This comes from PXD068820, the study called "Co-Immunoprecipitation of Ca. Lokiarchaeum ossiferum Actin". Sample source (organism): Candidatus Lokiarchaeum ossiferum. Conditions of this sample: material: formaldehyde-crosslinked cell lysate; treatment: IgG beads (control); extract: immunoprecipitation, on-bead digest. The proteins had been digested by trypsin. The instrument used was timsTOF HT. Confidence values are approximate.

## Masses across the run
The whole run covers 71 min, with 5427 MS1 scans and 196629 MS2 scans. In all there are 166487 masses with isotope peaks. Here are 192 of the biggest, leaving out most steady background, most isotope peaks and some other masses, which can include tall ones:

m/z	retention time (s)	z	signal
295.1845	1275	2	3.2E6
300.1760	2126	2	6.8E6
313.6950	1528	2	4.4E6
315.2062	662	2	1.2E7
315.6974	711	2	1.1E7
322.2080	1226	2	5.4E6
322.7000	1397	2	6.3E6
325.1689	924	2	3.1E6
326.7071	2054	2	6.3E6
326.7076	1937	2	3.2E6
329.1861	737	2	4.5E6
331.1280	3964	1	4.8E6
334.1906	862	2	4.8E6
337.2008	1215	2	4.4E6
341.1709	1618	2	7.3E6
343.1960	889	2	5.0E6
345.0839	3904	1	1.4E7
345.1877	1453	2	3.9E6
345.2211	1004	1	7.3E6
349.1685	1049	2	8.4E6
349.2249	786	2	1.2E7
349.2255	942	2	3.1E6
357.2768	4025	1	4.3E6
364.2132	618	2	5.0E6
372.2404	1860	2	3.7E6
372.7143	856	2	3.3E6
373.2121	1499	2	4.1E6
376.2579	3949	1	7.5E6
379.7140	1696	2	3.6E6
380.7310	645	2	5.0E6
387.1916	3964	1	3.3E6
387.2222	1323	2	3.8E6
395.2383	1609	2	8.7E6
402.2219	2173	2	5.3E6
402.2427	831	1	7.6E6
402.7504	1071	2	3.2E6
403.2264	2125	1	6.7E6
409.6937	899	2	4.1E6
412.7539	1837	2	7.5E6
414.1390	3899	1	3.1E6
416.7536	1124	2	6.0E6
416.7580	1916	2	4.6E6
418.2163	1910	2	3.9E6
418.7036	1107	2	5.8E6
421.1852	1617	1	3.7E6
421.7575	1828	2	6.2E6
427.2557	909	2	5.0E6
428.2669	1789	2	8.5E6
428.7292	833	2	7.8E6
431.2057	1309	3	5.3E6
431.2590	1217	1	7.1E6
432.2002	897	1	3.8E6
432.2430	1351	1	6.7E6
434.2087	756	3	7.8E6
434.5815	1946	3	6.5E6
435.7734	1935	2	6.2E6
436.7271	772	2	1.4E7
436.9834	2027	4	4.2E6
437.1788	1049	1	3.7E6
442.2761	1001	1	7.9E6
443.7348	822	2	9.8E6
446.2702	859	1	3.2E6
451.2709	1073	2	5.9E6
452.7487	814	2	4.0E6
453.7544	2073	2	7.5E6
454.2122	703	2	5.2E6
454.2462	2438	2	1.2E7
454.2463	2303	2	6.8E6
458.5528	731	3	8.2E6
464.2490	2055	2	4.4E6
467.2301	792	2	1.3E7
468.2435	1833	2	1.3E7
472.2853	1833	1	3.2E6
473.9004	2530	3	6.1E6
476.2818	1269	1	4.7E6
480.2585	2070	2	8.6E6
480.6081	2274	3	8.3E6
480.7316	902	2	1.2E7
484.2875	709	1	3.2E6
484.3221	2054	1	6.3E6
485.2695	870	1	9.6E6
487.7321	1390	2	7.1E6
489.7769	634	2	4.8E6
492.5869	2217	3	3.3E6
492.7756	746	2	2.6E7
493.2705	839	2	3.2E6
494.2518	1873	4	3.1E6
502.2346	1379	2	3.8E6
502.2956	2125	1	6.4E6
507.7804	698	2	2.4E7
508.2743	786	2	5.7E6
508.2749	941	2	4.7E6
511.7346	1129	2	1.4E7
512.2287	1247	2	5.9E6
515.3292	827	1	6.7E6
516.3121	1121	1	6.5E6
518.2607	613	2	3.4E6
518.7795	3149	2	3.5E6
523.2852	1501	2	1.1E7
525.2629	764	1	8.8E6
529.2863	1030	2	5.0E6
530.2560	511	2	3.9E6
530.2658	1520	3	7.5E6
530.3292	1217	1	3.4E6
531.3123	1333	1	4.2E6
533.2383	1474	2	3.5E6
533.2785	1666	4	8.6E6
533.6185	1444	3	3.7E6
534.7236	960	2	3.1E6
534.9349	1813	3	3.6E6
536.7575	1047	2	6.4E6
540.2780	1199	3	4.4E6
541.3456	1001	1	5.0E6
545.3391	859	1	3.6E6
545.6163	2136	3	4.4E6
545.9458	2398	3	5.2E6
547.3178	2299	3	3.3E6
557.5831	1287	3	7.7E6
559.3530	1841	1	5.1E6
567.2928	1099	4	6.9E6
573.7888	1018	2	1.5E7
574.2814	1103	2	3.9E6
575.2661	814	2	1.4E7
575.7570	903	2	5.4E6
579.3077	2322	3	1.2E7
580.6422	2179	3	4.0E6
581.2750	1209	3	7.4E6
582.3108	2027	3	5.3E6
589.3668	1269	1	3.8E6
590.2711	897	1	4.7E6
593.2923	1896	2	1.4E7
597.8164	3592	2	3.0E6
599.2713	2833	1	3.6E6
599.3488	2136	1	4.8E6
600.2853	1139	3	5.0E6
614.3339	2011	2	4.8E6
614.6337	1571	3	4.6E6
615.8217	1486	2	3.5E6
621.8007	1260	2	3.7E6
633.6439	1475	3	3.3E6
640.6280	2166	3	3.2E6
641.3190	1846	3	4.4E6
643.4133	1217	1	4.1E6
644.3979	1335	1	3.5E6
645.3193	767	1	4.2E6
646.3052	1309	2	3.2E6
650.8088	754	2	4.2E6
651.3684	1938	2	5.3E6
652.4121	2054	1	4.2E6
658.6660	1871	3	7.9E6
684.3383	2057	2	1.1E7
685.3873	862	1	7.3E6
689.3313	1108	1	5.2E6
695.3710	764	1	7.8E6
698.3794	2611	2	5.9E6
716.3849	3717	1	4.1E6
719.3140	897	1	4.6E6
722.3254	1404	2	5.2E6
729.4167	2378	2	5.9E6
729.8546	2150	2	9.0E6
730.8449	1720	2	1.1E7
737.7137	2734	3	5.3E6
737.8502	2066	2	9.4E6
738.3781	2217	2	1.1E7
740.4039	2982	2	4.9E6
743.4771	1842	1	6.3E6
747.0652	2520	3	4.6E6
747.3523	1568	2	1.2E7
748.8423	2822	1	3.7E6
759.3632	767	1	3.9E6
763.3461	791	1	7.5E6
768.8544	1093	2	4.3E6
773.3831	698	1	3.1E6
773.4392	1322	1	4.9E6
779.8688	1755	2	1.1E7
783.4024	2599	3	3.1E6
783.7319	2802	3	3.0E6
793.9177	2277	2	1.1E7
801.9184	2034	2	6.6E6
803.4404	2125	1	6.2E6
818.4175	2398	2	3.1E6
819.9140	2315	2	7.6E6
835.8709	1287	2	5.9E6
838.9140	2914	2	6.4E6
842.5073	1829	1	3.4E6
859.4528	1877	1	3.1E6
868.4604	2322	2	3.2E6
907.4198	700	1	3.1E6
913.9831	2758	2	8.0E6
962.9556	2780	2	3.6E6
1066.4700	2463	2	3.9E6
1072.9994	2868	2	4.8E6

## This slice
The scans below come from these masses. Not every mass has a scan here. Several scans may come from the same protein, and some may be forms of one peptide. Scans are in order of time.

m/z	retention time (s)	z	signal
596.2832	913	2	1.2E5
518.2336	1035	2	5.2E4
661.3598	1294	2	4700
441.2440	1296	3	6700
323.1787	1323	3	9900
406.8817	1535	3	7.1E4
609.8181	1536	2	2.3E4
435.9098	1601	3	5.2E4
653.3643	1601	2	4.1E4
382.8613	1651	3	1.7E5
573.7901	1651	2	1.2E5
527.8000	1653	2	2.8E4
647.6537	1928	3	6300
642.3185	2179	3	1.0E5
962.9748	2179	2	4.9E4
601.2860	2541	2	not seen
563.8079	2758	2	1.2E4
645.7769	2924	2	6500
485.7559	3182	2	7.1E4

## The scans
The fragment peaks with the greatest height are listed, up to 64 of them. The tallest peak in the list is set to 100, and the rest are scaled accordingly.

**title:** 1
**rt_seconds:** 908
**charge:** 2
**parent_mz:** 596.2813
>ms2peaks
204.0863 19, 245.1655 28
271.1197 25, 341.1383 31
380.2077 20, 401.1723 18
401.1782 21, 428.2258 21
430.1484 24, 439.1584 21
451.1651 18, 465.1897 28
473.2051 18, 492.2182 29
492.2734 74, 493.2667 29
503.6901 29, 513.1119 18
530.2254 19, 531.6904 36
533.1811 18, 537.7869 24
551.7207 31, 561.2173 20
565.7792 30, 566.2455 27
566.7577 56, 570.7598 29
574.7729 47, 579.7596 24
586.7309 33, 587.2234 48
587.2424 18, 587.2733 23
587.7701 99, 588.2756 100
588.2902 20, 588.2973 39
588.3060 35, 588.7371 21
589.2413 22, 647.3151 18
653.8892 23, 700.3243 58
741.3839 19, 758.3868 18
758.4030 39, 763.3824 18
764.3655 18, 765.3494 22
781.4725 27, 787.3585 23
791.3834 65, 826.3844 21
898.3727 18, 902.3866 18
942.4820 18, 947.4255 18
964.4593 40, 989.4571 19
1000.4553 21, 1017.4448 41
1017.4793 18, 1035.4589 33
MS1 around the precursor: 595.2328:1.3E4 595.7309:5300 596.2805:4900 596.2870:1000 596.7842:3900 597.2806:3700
Identified fragments: y(7) = 791.3834, y(9) +ED = 1035.4589, b(3) +RED = 401.1782, b(4) +E = 530.2254, b(5) +G = 587.2424, b(6) +L = 700.3243, b(7) +S = 787.3585, b(9) +TE = 1017.4448, y(5)-NH3 = 588.2973, a(9) = 989.4571, p-H2O^2 = 587.2733, p-NH3^2 = 587.7701, p-NH3^2 iso1 = 588.2756
First choice: REDEGLSTER (prob. 99%)

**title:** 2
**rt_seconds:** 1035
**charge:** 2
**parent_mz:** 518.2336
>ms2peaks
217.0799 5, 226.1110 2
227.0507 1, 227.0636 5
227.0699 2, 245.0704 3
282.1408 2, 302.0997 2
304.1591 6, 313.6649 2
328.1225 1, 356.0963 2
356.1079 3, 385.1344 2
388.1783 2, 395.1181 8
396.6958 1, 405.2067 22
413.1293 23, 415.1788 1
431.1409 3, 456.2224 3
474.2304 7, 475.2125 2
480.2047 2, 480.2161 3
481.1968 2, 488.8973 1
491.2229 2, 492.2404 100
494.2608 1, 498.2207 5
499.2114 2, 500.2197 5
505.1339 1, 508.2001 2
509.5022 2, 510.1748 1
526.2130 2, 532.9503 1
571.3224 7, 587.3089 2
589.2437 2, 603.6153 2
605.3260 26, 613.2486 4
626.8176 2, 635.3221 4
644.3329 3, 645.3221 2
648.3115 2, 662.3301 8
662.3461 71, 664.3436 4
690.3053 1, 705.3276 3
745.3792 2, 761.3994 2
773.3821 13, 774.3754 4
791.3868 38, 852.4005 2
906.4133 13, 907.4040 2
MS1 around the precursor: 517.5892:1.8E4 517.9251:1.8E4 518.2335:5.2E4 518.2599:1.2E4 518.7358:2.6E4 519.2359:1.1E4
Identified fragments: y(2) +ER = 304.1591, y(3) +T = 405.2067, y(4) +S = 492.2404, y(5) +L = 605.3260, y(6) +G = 662.3461, y(7) +E = 791.3868, y(8) +D = 906.4133, b(4) = 431.1409, y(3)-NH3 = 388.1783, y(4)-H2O = 474.2304, y(4)-NH3 = 475.2125, y(5)-H2O = 587.3089, y(6)-H2O = 644.3329, y(6)-NH3 = 645.3221, y(7)-H2O = 773.3821, b(2)-H2O = 227.0636, b(3)-H2O = 356.1079, b(4)-H2O = 413.1293, b(5)-H2O = 526.2130, b(6)-H2O = 613.2486, a(2) = 217.0799, internal DEG = 302.0997, internal DEGL = 415.1788
First choice: EDEGLSTER (prob. 99%)

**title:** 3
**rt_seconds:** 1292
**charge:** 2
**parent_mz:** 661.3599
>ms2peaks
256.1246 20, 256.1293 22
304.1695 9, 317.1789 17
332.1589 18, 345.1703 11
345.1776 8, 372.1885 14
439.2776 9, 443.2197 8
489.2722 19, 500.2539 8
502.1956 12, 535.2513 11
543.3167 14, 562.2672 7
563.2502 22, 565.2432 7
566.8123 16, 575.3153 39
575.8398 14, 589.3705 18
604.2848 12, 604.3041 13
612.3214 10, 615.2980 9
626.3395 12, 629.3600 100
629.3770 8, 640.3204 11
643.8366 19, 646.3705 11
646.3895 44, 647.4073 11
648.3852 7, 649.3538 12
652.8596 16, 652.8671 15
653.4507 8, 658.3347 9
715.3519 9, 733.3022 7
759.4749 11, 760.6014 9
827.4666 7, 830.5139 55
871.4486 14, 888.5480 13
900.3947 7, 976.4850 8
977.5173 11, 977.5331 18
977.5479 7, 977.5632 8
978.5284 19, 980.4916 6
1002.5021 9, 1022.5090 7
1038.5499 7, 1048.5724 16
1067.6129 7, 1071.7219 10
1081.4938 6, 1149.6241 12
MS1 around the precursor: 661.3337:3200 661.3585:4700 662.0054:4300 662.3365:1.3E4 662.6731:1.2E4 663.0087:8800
Identified fragments: y(5) = 589.3705, y(6) +G = 646.3895, y(7) +I = 759.4749, y(8) +A = 830.5139, y(9) +M[Oxidation] = 977.5479, y(9)^2 = 489.2722, y(10) +A = 1048.5724, y(11) +T = 1149.6241, y(11)^2 = 575.3153, b(4) = 345.1776, b(6) +M[Oxidation]A = 563.2502, y(6)-NH3 = 629.3600, y(11)-CH4SO^2 = 543.3167, y(11)-NH3^2 = 566.8123, b(3)-H2O = 256.1293, b(7)-H2O = 658.3347, b(8)-H2O = 715.3519, a(6) = 535.2513, p-NH3^2 = 652.8596, internal IGSN = 372.1885
First choice: ATTAM[Oxidation]AIGSNIKK (prob. 99%)

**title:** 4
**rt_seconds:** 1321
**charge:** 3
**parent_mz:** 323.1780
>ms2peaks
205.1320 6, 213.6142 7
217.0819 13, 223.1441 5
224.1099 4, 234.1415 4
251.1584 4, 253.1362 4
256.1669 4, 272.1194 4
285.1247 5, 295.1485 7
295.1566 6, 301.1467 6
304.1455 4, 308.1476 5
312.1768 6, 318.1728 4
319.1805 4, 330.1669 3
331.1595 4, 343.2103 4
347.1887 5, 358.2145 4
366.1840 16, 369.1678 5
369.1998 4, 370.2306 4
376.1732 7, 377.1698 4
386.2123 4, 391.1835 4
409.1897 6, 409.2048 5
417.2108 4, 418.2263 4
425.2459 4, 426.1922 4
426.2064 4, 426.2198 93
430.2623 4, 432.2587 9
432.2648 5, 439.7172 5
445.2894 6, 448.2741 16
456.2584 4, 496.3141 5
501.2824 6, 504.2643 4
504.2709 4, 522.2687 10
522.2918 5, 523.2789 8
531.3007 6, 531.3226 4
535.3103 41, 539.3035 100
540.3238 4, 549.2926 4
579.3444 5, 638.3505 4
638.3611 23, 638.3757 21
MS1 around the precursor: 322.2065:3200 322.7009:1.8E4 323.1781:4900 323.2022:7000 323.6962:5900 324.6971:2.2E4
Identified fragments: y(2) +HR = 312.1768, y(3) +G = 369.1998, y(4) +G = 426.2198, y(4)^2 = 213.6142, y(5) +L = 539.3035, y(6) +V = 638.3757, b(3) +LSE = 330.1669, y(2)-NH3 = 295.1485, y(4)-NH3 = 409.1897, y(5)-NH3 = 522.2687, b(7)-H2O = 638.3505, internal SE = 217.0819
First choice: LSEVLGGHR (prob. 90%)

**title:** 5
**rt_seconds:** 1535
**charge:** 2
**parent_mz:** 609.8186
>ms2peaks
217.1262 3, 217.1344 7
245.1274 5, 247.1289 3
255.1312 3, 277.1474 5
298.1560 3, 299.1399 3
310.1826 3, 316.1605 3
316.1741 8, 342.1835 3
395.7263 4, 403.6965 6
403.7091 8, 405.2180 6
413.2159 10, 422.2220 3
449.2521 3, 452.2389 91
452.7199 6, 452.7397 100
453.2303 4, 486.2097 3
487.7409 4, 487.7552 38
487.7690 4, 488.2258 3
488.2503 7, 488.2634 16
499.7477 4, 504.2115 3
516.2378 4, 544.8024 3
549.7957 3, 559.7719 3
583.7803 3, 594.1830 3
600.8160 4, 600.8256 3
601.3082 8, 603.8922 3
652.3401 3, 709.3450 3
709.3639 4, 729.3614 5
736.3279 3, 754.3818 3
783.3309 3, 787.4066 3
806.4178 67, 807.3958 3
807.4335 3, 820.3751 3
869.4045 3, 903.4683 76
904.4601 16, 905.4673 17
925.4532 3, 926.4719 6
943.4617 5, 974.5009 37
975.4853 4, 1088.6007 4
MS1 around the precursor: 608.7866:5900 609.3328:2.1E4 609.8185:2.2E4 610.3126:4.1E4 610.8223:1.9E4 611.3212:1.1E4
Identified fragments: y(5) = 652.3401, y(6) +G = 709.3639, y(7) +P = 806.4178, y(7)^2 = 403.7091, y(8) +P = 903.4683, y(8)^2 = 452.2389, y(9) +A = 974.5009, y(9)^2 = 487.7552, b(2) +MI = 245.1274, b(3) +A = 316.1741, b(4) +P = 413.2159, y(3)-NH3 = 449.2521, b(3)-H2O = 298.1560, a(2) = 217.1344, p-H2O^2 = 600.8160, p-NH3^2 = 601.3082, internal PGEGY = 504.2115, y(8)^2 iso1 = 452.7397
First choice: MIAPPGEGYKR (prob. 99%)

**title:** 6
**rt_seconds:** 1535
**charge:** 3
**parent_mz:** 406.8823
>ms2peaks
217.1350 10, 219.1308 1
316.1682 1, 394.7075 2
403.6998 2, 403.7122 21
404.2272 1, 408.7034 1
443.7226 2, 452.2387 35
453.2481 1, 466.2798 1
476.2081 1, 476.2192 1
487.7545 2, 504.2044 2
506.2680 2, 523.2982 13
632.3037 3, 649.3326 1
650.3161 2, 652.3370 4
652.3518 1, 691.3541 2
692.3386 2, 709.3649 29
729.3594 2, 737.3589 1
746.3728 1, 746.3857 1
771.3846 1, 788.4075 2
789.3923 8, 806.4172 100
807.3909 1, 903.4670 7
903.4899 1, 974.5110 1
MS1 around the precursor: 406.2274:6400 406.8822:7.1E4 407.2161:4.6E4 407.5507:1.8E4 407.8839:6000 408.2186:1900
The same neutral mass as scan 5, in a different charge state and at about the same time. Recurring here: that scan's y(5), y(6), y(7), y(7)^2, y(8), y(8)^2, y(9) and y(9)^2.
Identified fragments: y(3) +YKR = 466.2798, y(4) +G = 523.2982, y(5) +E = 652.3370, y(6) +G = 709.3649, y(7) +P = 806.4172, y(7)^2 = 403.7122, y(8) +P = 903.4670, y(8)^2 = 452.2387, y(9) +A = 974.5110, y(9)^2 = 487.7545, b(3) +MIA = 316.1682, y(4)-NH3 = 506.2680, y(6)-H2O = 691.3541, y(6)-NH3 = 692.3386, y(7)-H2O = 788.4075, y(7)-NH3 = 789.3923, y(7)-H2O^2 = 394.7075, y(8)-NH3^2 = 443.7226, a(2) = 217.1350, internal PGEGYK = 632.3037
First choice: MIAPPGEGYKR (prob. 99%)

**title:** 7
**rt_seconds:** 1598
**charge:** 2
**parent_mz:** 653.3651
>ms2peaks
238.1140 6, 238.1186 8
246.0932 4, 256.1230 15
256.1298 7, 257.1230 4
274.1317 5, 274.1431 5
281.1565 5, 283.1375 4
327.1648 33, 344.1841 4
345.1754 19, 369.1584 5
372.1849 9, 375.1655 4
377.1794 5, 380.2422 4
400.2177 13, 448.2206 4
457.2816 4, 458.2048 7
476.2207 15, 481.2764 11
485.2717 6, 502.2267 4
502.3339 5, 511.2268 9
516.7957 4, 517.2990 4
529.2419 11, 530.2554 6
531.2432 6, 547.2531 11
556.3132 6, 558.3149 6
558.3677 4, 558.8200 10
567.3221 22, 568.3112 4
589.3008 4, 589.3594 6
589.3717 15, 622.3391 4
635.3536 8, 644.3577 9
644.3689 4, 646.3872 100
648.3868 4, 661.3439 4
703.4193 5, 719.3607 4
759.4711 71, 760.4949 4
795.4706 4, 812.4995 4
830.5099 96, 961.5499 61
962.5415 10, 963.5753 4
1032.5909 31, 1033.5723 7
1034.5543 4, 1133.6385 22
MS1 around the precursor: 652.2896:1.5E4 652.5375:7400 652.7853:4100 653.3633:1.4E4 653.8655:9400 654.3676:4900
Against scan 3, the neutral mass is about 15.99 Da lighter. The peaks in common include scan 3's b(4), y(5), y(6), y(7) and y(8). Shifted by that mass, divided by the ion's charge: that scan's b(6) to 547.2531, y(9) to 961.5499, y(9)^2 to 481.2764, y(10) to 1032.5909, y(11) to 1133.6385.
Identified fragments: y(4) = 502.3339, y(5) +S = 589.3717, y(6) +G = 646.3872, y(7) +I = 759.4711, y(7)^2 = 380.2422, y(8) +A = 830.5099, y(9) +M = 961.5499, y(9)^2 = 481.2764, y(10) +A = 1032.5909, y(10)^2 = 516.7957, y(11) +T = 1133.6385, y(11)^2 = 567.3221, b(3) +ATT = 274.1431, b(4) +A = 345.1754, b(5) +M = 476.2207, b(6) +A = 547.2531, y(8)-H2O = 812.4995, y(11)-H2O^2 = 558.3149, b(3)-H2O = 256.1298, b(4)-H2O = 327.1648, b(5)-H2O = 458.2048, b(6)-H2O = 529.2419, a(5) = 448.2206, p-H2O^2 = 644.3577, internal IGSN = 372.1849, y(10)^2 iso1 = 517.2990
First choice: ATTAMAIGSNIKK (prob. 99%)

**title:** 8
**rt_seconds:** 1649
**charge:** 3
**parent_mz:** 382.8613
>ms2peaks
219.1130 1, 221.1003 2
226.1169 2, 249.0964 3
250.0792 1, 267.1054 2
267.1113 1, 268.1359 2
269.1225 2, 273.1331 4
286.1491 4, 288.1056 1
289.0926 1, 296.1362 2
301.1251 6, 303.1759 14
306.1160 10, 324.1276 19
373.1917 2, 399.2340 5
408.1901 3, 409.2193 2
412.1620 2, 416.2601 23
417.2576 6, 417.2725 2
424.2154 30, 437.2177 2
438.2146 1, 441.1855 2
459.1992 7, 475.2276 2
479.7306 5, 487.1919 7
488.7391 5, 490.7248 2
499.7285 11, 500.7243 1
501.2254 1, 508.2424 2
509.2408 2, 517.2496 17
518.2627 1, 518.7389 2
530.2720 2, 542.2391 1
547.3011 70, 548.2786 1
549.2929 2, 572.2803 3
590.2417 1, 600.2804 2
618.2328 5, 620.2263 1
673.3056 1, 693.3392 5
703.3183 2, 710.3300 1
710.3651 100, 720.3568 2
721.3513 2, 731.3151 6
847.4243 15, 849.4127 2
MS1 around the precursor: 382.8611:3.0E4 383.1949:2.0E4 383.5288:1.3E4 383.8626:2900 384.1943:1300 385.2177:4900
Identified fragments: y(2) +QR = 303.1759, y(3) +L = 416.2601, y(4) +M = 547.3011, y(5) +Y = 710.3651, y(6) +H = 847.4243, y(6)^2 = 424.2154, y(7)^2 +E = 488.7391, y(8)^2 +G = 517.2496, b(4) = 437.2177, b(4)^2 = 219.1130, b(5) +Y = 600.2804, b(6) +M = 731.3151, y(2)-NH3 = 286.1491, y(3)-NH3 = 399.2340, y(4)-NH3 = 530.2720, y(5)-NH3 = 693.3392, y(7)-H2O^2 = 479.7306, y(8)-H2O^2 = 508.2424, a(4) = 409.2193, a(5) = 572.2803, a(6) = 703.3183, internal GEH = 324.1276, internal MLQ = 373.1917, internal GEHY = 487.1919
First choice: LGEHYMLQR (prob. 99%)

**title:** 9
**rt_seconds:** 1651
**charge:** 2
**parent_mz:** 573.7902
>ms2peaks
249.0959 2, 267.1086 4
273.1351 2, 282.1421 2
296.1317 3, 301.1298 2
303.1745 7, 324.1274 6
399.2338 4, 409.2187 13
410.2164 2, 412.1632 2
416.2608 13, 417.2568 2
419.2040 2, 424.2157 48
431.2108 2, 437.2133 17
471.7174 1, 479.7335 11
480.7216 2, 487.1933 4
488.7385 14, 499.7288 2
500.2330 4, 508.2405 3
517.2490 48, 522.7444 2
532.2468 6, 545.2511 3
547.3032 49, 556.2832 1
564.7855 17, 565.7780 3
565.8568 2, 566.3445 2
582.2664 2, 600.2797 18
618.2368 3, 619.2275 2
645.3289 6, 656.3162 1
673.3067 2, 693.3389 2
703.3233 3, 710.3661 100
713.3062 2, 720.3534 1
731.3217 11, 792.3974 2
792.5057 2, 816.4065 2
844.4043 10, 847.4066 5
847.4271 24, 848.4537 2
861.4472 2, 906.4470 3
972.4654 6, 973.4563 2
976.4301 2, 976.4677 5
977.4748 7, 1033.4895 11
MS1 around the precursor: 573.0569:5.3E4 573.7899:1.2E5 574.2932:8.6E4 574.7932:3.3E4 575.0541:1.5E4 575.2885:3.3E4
Same neutral mass as scan 8, at another charge and at about the same time. The peaks in common include that scan's y(2), y(3), y(4), y(5), y(6), y(6)^2, y(7)^2 and y(8)^2.
Identified fragments: y(2) +QR = 303.1745, y(3) +L = 416.2608, y(4) +M = 547.3032, y(5) +Y = 710.3661, y(6) +H = 847.4271, y(6)^2 = 424.2157, y(7) +E = 976.4677, y(7)^2 = 488.7385, y(8) +G = 1033.4895, y(8)^2 = 517.2490, b(4) = 437.2133, b(5) +Y = 600.2797, b(6) +M = 731.3217, b(7) +L = 844.4043, b(8) +Q = 972.4654, y(3)-NH3 = 399.2338, y(5)-NH3 = 693.3389, y(7)-H2O^2 = 479.7335, y(8)-H2O^2 = 508.2405, b(3)-H2O = 282.1421, b(4)-H2O = 419.2040, b(5)-H2O = 582.2664, b(6)-H2O = 713.3062, a(4) = 409.2187, a(6) = 703.3233, a(7) = 816.4065, p-H2O^2 = 564.7855, internal EH = 267.1086, internal HY-CO = 273.1351, internal HY = 301.1298, internal GEHY = 487.1933, internal HYML = 545.2511
First choice: LGEHYMLQR (prob. 99%)

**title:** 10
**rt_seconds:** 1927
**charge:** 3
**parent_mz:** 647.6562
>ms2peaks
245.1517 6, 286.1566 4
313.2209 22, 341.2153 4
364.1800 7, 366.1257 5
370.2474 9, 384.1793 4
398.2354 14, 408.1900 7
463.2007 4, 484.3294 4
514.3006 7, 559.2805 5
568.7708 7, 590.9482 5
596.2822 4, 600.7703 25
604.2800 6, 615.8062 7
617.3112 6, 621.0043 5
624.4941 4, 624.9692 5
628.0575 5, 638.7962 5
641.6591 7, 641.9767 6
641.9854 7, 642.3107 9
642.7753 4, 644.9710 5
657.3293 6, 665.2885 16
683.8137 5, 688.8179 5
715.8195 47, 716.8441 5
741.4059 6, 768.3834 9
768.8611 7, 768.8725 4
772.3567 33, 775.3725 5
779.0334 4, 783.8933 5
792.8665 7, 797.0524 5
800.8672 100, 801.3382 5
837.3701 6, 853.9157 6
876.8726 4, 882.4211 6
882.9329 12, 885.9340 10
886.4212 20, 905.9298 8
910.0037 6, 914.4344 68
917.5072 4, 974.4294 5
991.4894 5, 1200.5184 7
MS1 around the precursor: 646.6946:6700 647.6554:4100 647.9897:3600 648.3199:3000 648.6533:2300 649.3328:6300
Identified fragments: y(3) +NM[Oxidation]K = 408.1900, y(8) = 837.3701, y(9) +H = 974.4294, y(11) +PE = 1200.5184, y(11)^2 = 600.7703, y(12)^2 +E = 665.2885, y(13)^2 +T = 715.8195, y(14)^2 +I = 772.3567, y(15)^2 +G = 800.8672, y(17)^2 +GI = 885.9340, y(17)^3 = 590.9482, y(18)^2 +G = 914.4344, b(4) = 341.2153, b(5) +G = 398.2354, b(8) +ITE = 741.4059, y(5)-CH4SO = 514.3006, y(11)-CH4SO^2 = 568.7708, y(13)-CH4SO^2 = 683.8137, y(15)-CH4SO^2 = 768.8611, y(17)-CH4SO^2 = 853.9157, y(18)-NH3^2 = 905.9298, b(13)-H2O^2 = 615.8062, a(4) = 313.2209, p-H2O^3 = 641.6591, p-NH3^3 = 641.9767, p-NH3^3 iso1 = 642.3107
First choice: IGGIGITEPEHGSDAVNM[Oxidation]K (prob. 99%)

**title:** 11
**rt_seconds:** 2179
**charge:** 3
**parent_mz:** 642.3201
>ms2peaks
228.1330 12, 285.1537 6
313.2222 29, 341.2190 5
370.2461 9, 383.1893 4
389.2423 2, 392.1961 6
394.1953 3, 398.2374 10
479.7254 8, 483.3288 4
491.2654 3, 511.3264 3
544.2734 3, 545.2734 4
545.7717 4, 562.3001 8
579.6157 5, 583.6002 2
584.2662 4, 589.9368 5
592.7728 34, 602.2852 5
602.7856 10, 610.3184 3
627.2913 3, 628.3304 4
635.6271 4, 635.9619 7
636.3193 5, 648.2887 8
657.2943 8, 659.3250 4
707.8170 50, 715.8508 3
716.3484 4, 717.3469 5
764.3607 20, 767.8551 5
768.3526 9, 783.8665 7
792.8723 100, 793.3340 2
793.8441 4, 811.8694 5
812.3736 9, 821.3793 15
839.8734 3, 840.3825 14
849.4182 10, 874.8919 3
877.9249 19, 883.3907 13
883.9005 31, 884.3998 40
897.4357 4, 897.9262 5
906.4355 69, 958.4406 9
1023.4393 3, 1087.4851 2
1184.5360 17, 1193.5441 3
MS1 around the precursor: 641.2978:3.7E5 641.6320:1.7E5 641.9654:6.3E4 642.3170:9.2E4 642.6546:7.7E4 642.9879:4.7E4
Compared with scan 10, the neutral mass is about 16.01 Da lighter. The peaks in common include scan 10's b(4) and b(5). Moved by the same mass, divided by the ion's charge: scan 10's y(8) to 821.3793, y(9) to 958.4406, y(11) to 1184.5360, y(11)^2 to 592.7728, y(12)^2 to 657.2943.
Identified fragments: y(3) +NMK = 392.1961, y(4) +V = 491.2654, y(5) +A = 562.3001, y(7) +SD = 764.3607, y(8) +G = 821.3793, y(9) +H = 958.4406, y(9)^2 = 479.7254, y(10) +E = 1087.4851, y(11) +P = 1184.5360, y(11)^2 = 592.7728, y(12)^2 +E = 657.2943, y(13)^2 +T = 707.8170, y(15)^2 +GI = 792.8723, y(16)^2 +I = 849.4182, y(17)^2 +G = 877.9249, y(18)^2 +G = 906.4355, b(3) +IGG = 228.1330, b(4) +I = 341.2190, b(5) +G = 398.2374, b(6) +I = 511.3264, y(5)-NH3 = 545.2734, y(6)-H2O = 659.3250, y(12)-H2O^2 = 648.2887, y(15)-H2O^2 = 783.8665, y(18)-H2O^2 = 897.4357, y(18)-NH3^2 = 897.9262, a(4) = 313.2222, a(5) = 370.2461, a(6) = 483.3288, p-H2O^3 = 636.3193, internal AVN = 285.1537
First choice: IGGIGITEPEHGSDAVNMK (prob. 99%)

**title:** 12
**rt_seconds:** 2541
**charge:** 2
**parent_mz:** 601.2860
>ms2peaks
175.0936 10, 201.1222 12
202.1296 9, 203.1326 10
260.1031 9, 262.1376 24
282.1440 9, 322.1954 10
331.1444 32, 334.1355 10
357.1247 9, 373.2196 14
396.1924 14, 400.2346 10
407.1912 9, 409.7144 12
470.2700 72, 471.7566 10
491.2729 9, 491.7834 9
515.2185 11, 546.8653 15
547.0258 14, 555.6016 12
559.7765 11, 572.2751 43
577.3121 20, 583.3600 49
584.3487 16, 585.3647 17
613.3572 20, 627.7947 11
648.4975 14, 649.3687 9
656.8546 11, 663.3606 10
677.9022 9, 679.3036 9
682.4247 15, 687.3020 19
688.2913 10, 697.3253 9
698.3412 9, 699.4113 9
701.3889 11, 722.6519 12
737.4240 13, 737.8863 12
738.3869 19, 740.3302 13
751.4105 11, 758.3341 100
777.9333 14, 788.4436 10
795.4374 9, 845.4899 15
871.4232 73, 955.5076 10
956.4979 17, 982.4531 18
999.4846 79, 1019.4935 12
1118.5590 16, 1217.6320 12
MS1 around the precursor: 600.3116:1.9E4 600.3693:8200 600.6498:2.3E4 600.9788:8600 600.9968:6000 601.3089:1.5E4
Identified fragments: y(2) +DK = 262.1376, y(4) +FY = 572.2751, y(5) +D = 687.3020, y(6) +A = 758.3341, y(7) +I = 871.4232, y(8) +Q = 999.4846, b(3) +AMQ = 331.1444, y(3)-H2O = 407.1912, y(6)-H2O = 740.3302, y(8)-NH3 = 982.4531
First choice: AMQIADFYDK (prob. 99%)

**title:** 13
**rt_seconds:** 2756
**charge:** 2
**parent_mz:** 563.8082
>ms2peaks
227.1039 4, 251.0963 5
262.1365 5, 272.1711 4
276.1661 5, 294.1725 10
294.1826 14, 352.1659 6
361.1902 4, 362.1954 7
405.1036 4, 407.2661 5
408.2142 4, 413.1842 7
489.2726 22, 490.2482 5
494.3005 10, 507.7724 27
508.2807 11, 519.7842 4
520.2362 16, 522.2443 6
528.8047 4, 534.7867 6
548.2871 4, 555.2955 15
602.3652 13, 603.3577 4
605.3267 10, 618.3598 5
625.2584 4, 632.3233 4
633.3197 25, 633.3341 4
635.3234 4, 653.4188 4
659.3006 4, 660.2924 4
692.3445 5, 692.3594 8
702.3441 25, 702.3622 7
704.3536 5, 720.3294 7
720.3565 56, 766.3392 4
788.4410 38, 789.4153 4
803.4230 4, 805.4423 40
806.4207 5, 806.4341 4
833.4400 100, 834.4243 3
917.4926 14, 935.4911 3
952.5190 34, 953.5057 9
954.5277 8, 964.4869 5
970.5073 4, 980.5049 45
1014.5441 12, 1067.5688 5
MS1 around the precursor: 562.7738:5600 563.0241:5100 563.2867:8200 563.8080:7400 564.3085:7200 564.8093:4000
Identified fragments: y(2) +FK = 294.1826, y(3) +L = 407.2661, y(4) +S = 494.3005, y(8) = 970.5073, b(4) = 520.2362, b(5) +L = 633.3197, b(6) +S = 720.3565, b(7) +L = 833.4400, b(8) +F = 980.5049, b(6)-H2O = 702.3441, b(6)-NH3^2 = 352.1659, b(7)-H2O^2 = 408.2142, a(5) = 605.3267, a(6) = 692.3594, a(7) = 805.4423, a(8) = 952.5190, p-NH3^2 = 555.2955
First choice: RTMMLSLFK (prob. 99%)

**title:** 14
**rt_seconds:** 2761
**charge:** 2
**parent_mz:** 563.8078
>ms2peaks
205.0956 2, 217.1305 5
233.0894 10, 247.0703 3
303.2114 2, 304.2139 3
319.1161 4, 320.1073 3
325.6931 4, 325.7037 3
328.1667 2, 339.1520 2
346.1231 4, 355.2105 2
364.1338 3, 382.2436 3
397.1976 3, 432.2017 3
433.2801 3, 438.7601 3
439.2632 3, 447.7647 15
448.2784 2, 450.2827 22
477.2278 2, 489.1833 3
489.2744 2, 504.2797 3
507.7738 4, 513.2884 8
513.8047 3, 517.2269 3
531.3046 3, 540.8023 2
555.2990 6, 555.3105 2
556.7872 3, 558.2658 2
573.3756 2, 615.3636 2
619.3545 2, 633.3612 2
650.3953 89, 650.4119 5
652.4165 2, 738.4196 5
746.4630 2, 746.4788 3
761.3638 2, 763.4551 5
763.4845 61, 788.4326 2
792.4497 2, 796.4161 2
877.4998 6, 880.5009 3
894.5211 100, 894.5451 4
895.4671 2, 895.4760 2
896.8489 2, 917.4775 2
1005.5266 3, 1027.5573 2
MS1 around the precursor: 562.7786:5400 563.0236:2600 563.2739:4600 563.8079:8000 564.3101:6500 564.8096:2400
Identified fragments: y(2) +KR = 303.2114, y(3) +F = 450.2827, y(5) +SL = 650.3953, y(5)^2 = 325.7037, y(6) +L = 763.4845, y(6)^2 = 382.2436, y(7) +M = 894.5211, y(7)^2 = 447.7647, y(8)^2 +M = 513.2884, b(3) +TMM = 364.1338, b(4) +L = 477.2278, y(5)-NH3 = 633.3612, y(6)-NH3 = 746.4630, y(7)-NH3 = 877.4998, y(7)-H2O^2 = 438.7601, y(8)-H2O^2 = 504.2797, b(3)-H2O = 346.1231, p-NH3^2 = 555.2990, y(7)-H2O^2 iso1 = 439.2632
First choice: TMMLSLFKR (prob. 99%)

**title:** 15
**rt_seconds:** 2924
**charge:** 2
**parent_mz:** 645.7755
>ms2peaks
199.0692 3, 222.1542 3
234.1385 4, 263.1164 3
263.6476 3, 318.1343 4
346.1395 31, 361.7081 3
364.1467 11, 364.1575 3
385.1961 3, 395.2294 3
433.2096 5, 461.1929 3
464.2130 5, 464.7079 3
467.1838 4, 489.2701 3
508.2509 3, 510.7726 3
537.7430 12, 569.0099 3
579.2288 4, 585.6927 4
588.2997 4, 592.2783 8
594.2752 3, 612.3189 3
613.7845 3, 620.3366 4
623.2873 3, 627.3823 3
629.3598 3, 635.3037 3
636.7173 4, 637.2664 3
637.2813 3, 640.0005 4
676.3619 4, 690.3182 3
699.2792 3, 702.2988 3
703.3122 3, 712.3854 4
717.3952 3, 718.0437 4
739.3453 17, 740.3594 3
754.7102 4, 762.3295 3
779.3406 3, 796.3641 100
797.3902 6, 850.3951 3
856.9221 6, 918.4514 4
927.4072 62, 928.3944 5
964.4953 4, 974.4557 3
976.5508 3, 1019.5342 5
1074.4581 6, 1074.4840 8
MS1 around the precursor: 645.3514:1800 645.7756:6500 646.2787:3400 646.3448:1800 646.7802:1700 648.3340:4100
Identified fragments: y(4) = 464.2130, y(5) +Q = 592.2783, y(6) +F = 739.3453, y(7) +G = 796.3641, y(8) +M = 927.4072, y(9) +F = 1074.4840, y(9)^2 = 537.7430, b(3) +DTF = 364.1467, b(6) +MGF = 699.2792, y(7)-NH3 = 779.3406, b(2)-H2O = 199.0692, b(3)-H2O = 346.1395, p-NH3^2 = 637.2664
First choice: DTFMGFQDVCK (prob. 99%)

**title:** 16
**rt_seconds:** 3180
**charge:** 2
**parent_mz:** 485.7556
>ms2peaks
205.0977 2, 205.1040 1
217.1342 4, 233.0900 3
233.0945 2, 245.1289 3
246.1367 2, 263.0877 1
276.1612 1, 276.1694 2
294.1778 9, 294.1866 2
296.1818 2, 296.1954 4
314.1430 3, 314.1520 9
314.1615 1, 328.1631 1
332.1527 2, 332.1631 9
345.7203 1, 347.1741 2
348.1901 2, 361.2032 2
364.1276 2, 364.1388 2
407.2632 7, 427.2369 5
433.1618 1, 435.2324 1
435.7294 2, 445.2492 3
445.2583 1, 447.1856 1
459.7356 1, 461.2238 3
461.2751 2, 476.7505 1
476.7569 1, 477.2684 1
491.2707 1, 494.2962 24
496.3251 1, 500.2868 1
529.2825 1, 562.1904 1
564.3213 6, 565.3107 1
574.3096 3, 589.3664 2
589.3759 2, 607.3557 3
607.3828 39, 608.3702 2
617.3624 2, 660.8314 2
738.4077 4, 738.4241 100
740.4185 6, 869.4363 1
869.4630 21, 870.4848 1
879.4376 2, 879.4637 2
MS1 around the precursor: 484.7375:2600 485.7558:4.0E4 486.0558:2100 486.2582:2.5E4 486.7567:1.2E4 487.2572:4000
Against scan 14, this peptide measures about 156.10 Da lighter. The peaks in common include that scan's b(3). Shifted by that mass, divided by the ion's charge: that scan's y(3) to 294.1778 (y(2) here), y(5) to 494.2962 (y(4) here), y(6) to 607.3828 (y(5) here), y(7) to 738.4241 (y(6) here), y(8)^2 to 435.2324 (y(7)^2 here).
Identified fragments: y(2) +FK = 294.1778, y(3) +L = 407.2632, y(4) +S = 494.2962, y(5) +L = 607.3828, y(6) +M = 738.4241, y(7) +M = 869.4630, y(7)^2 = 435.2324, b(2) +TM = 233.0945, b(3) +M = 364.1388, y(2)-H2O = 276.1694, y(4)-NH3 = 477.2684, y(5)-H2O = 589.3664, y(6)-NH3^2 = 361.2032, a(2) = 205.0977, p-H2O^2 = 476.7505, internal ML-CO = 217.1342, internal ML = 245.1289, internal MM = 263.0877, internal MLS-H2O = 314.1520, internal MLS = 332.1631, internal SLF = 348.1901, internal MLSL = 445.2492, internal LSLF = 461.2751
First choice: TMMLSLFK (prob. 99%)

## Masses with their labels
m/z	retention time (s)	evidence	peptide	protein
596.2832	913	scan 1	REDEGLSTER	Crotonobetainyl-CoA reductase (A0ABY6HW85)
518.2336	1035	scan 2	EDEGLSTER	Crotonobetainyl-CoA reductase (A0ABY6HW85)
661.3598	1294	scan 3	ATTAM[Oxidation]AIGSNIKK	Crotonobetainyl-CoA reductase (A0ABY6HW85)
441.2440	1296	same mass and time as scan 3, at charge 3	ATTAM[Oxidation]AIGSNIKK	Crotonobetainyl-CoA reductase (A0ABY6HW85)
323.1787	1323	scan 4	LSEVLGGHR	Crotonobetainyl-CoA reductase (A0ABY6HW85)
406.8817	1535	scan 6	MIAPPGEGYKR	Crotonobetainyl-CoA reductase (A0ABY6HW85)
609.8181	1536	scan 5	MIAPPGEGYKR	Crotonobetainyl-CoA reductase (A0ABY6HW85)
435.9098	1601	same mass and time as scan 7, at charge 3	ATTAMAIGSNIKK	Crotonobetainyl-CoA reductase (A0ABY6HW85)
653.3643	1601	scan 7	ATTAMAIGSNIKK	Crotonobetainyl-CoA reductase (A0ABY6HW85)
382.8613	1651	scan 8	LGEHYMLQR	Crotonobetainyl-CoA reductase (A0ABY6HW85)
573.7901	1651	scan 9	LGEHYMLQR	Crotonobetainyl-CoA reductase (A0ABY6HW85)
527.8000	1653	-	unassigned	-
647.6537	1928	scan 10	IGGIGITEPEHGSDAVNM[Oxidation]K	Crotonobetainyl-CoA reductase (A0ABY6HW85)
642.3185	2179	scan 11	IGGIGITEPEHGSDAVNMK	Crotonobetainyl-CoA reductase (A0ABY6HW85)
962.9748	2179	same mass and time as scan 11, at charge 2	IGGIGITEPEHGSDAVNMK	Crotonobetainyl-CoA reductase (A0ABY6HW85)
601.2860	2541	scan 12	AMQIADFYDK	Crotonobetainyl-CoA reductase (A0ABY6HW85)
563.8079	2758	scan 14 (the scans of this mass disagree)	TMMLSLFKR	Crotonobetainyl-CoA reductase (A0ABY6HW85)
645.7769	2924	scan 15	DTFMGFQDVCK	Crotonobetainyl-CoA reductase (A0ABY6HW85)
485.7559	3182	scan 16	TMMLSLFK	Crotonobetainyl-CoA reductase (A0ABY6HW85)

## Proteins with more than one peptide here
- Scans 1, 2, 3, 4, 5, 6, 7, 8, 9, 10, 11, 12, 13, 14, 15 and 16: 12 peptides of Crotonobetainyl-CoA reductase (NEF87_003131, A0ABY6HW85). These scans cover residues 46-56, 74-82, 148-166, 208-226, 252-262, 327-336, 406-414 and 427-439 of its 521 residues.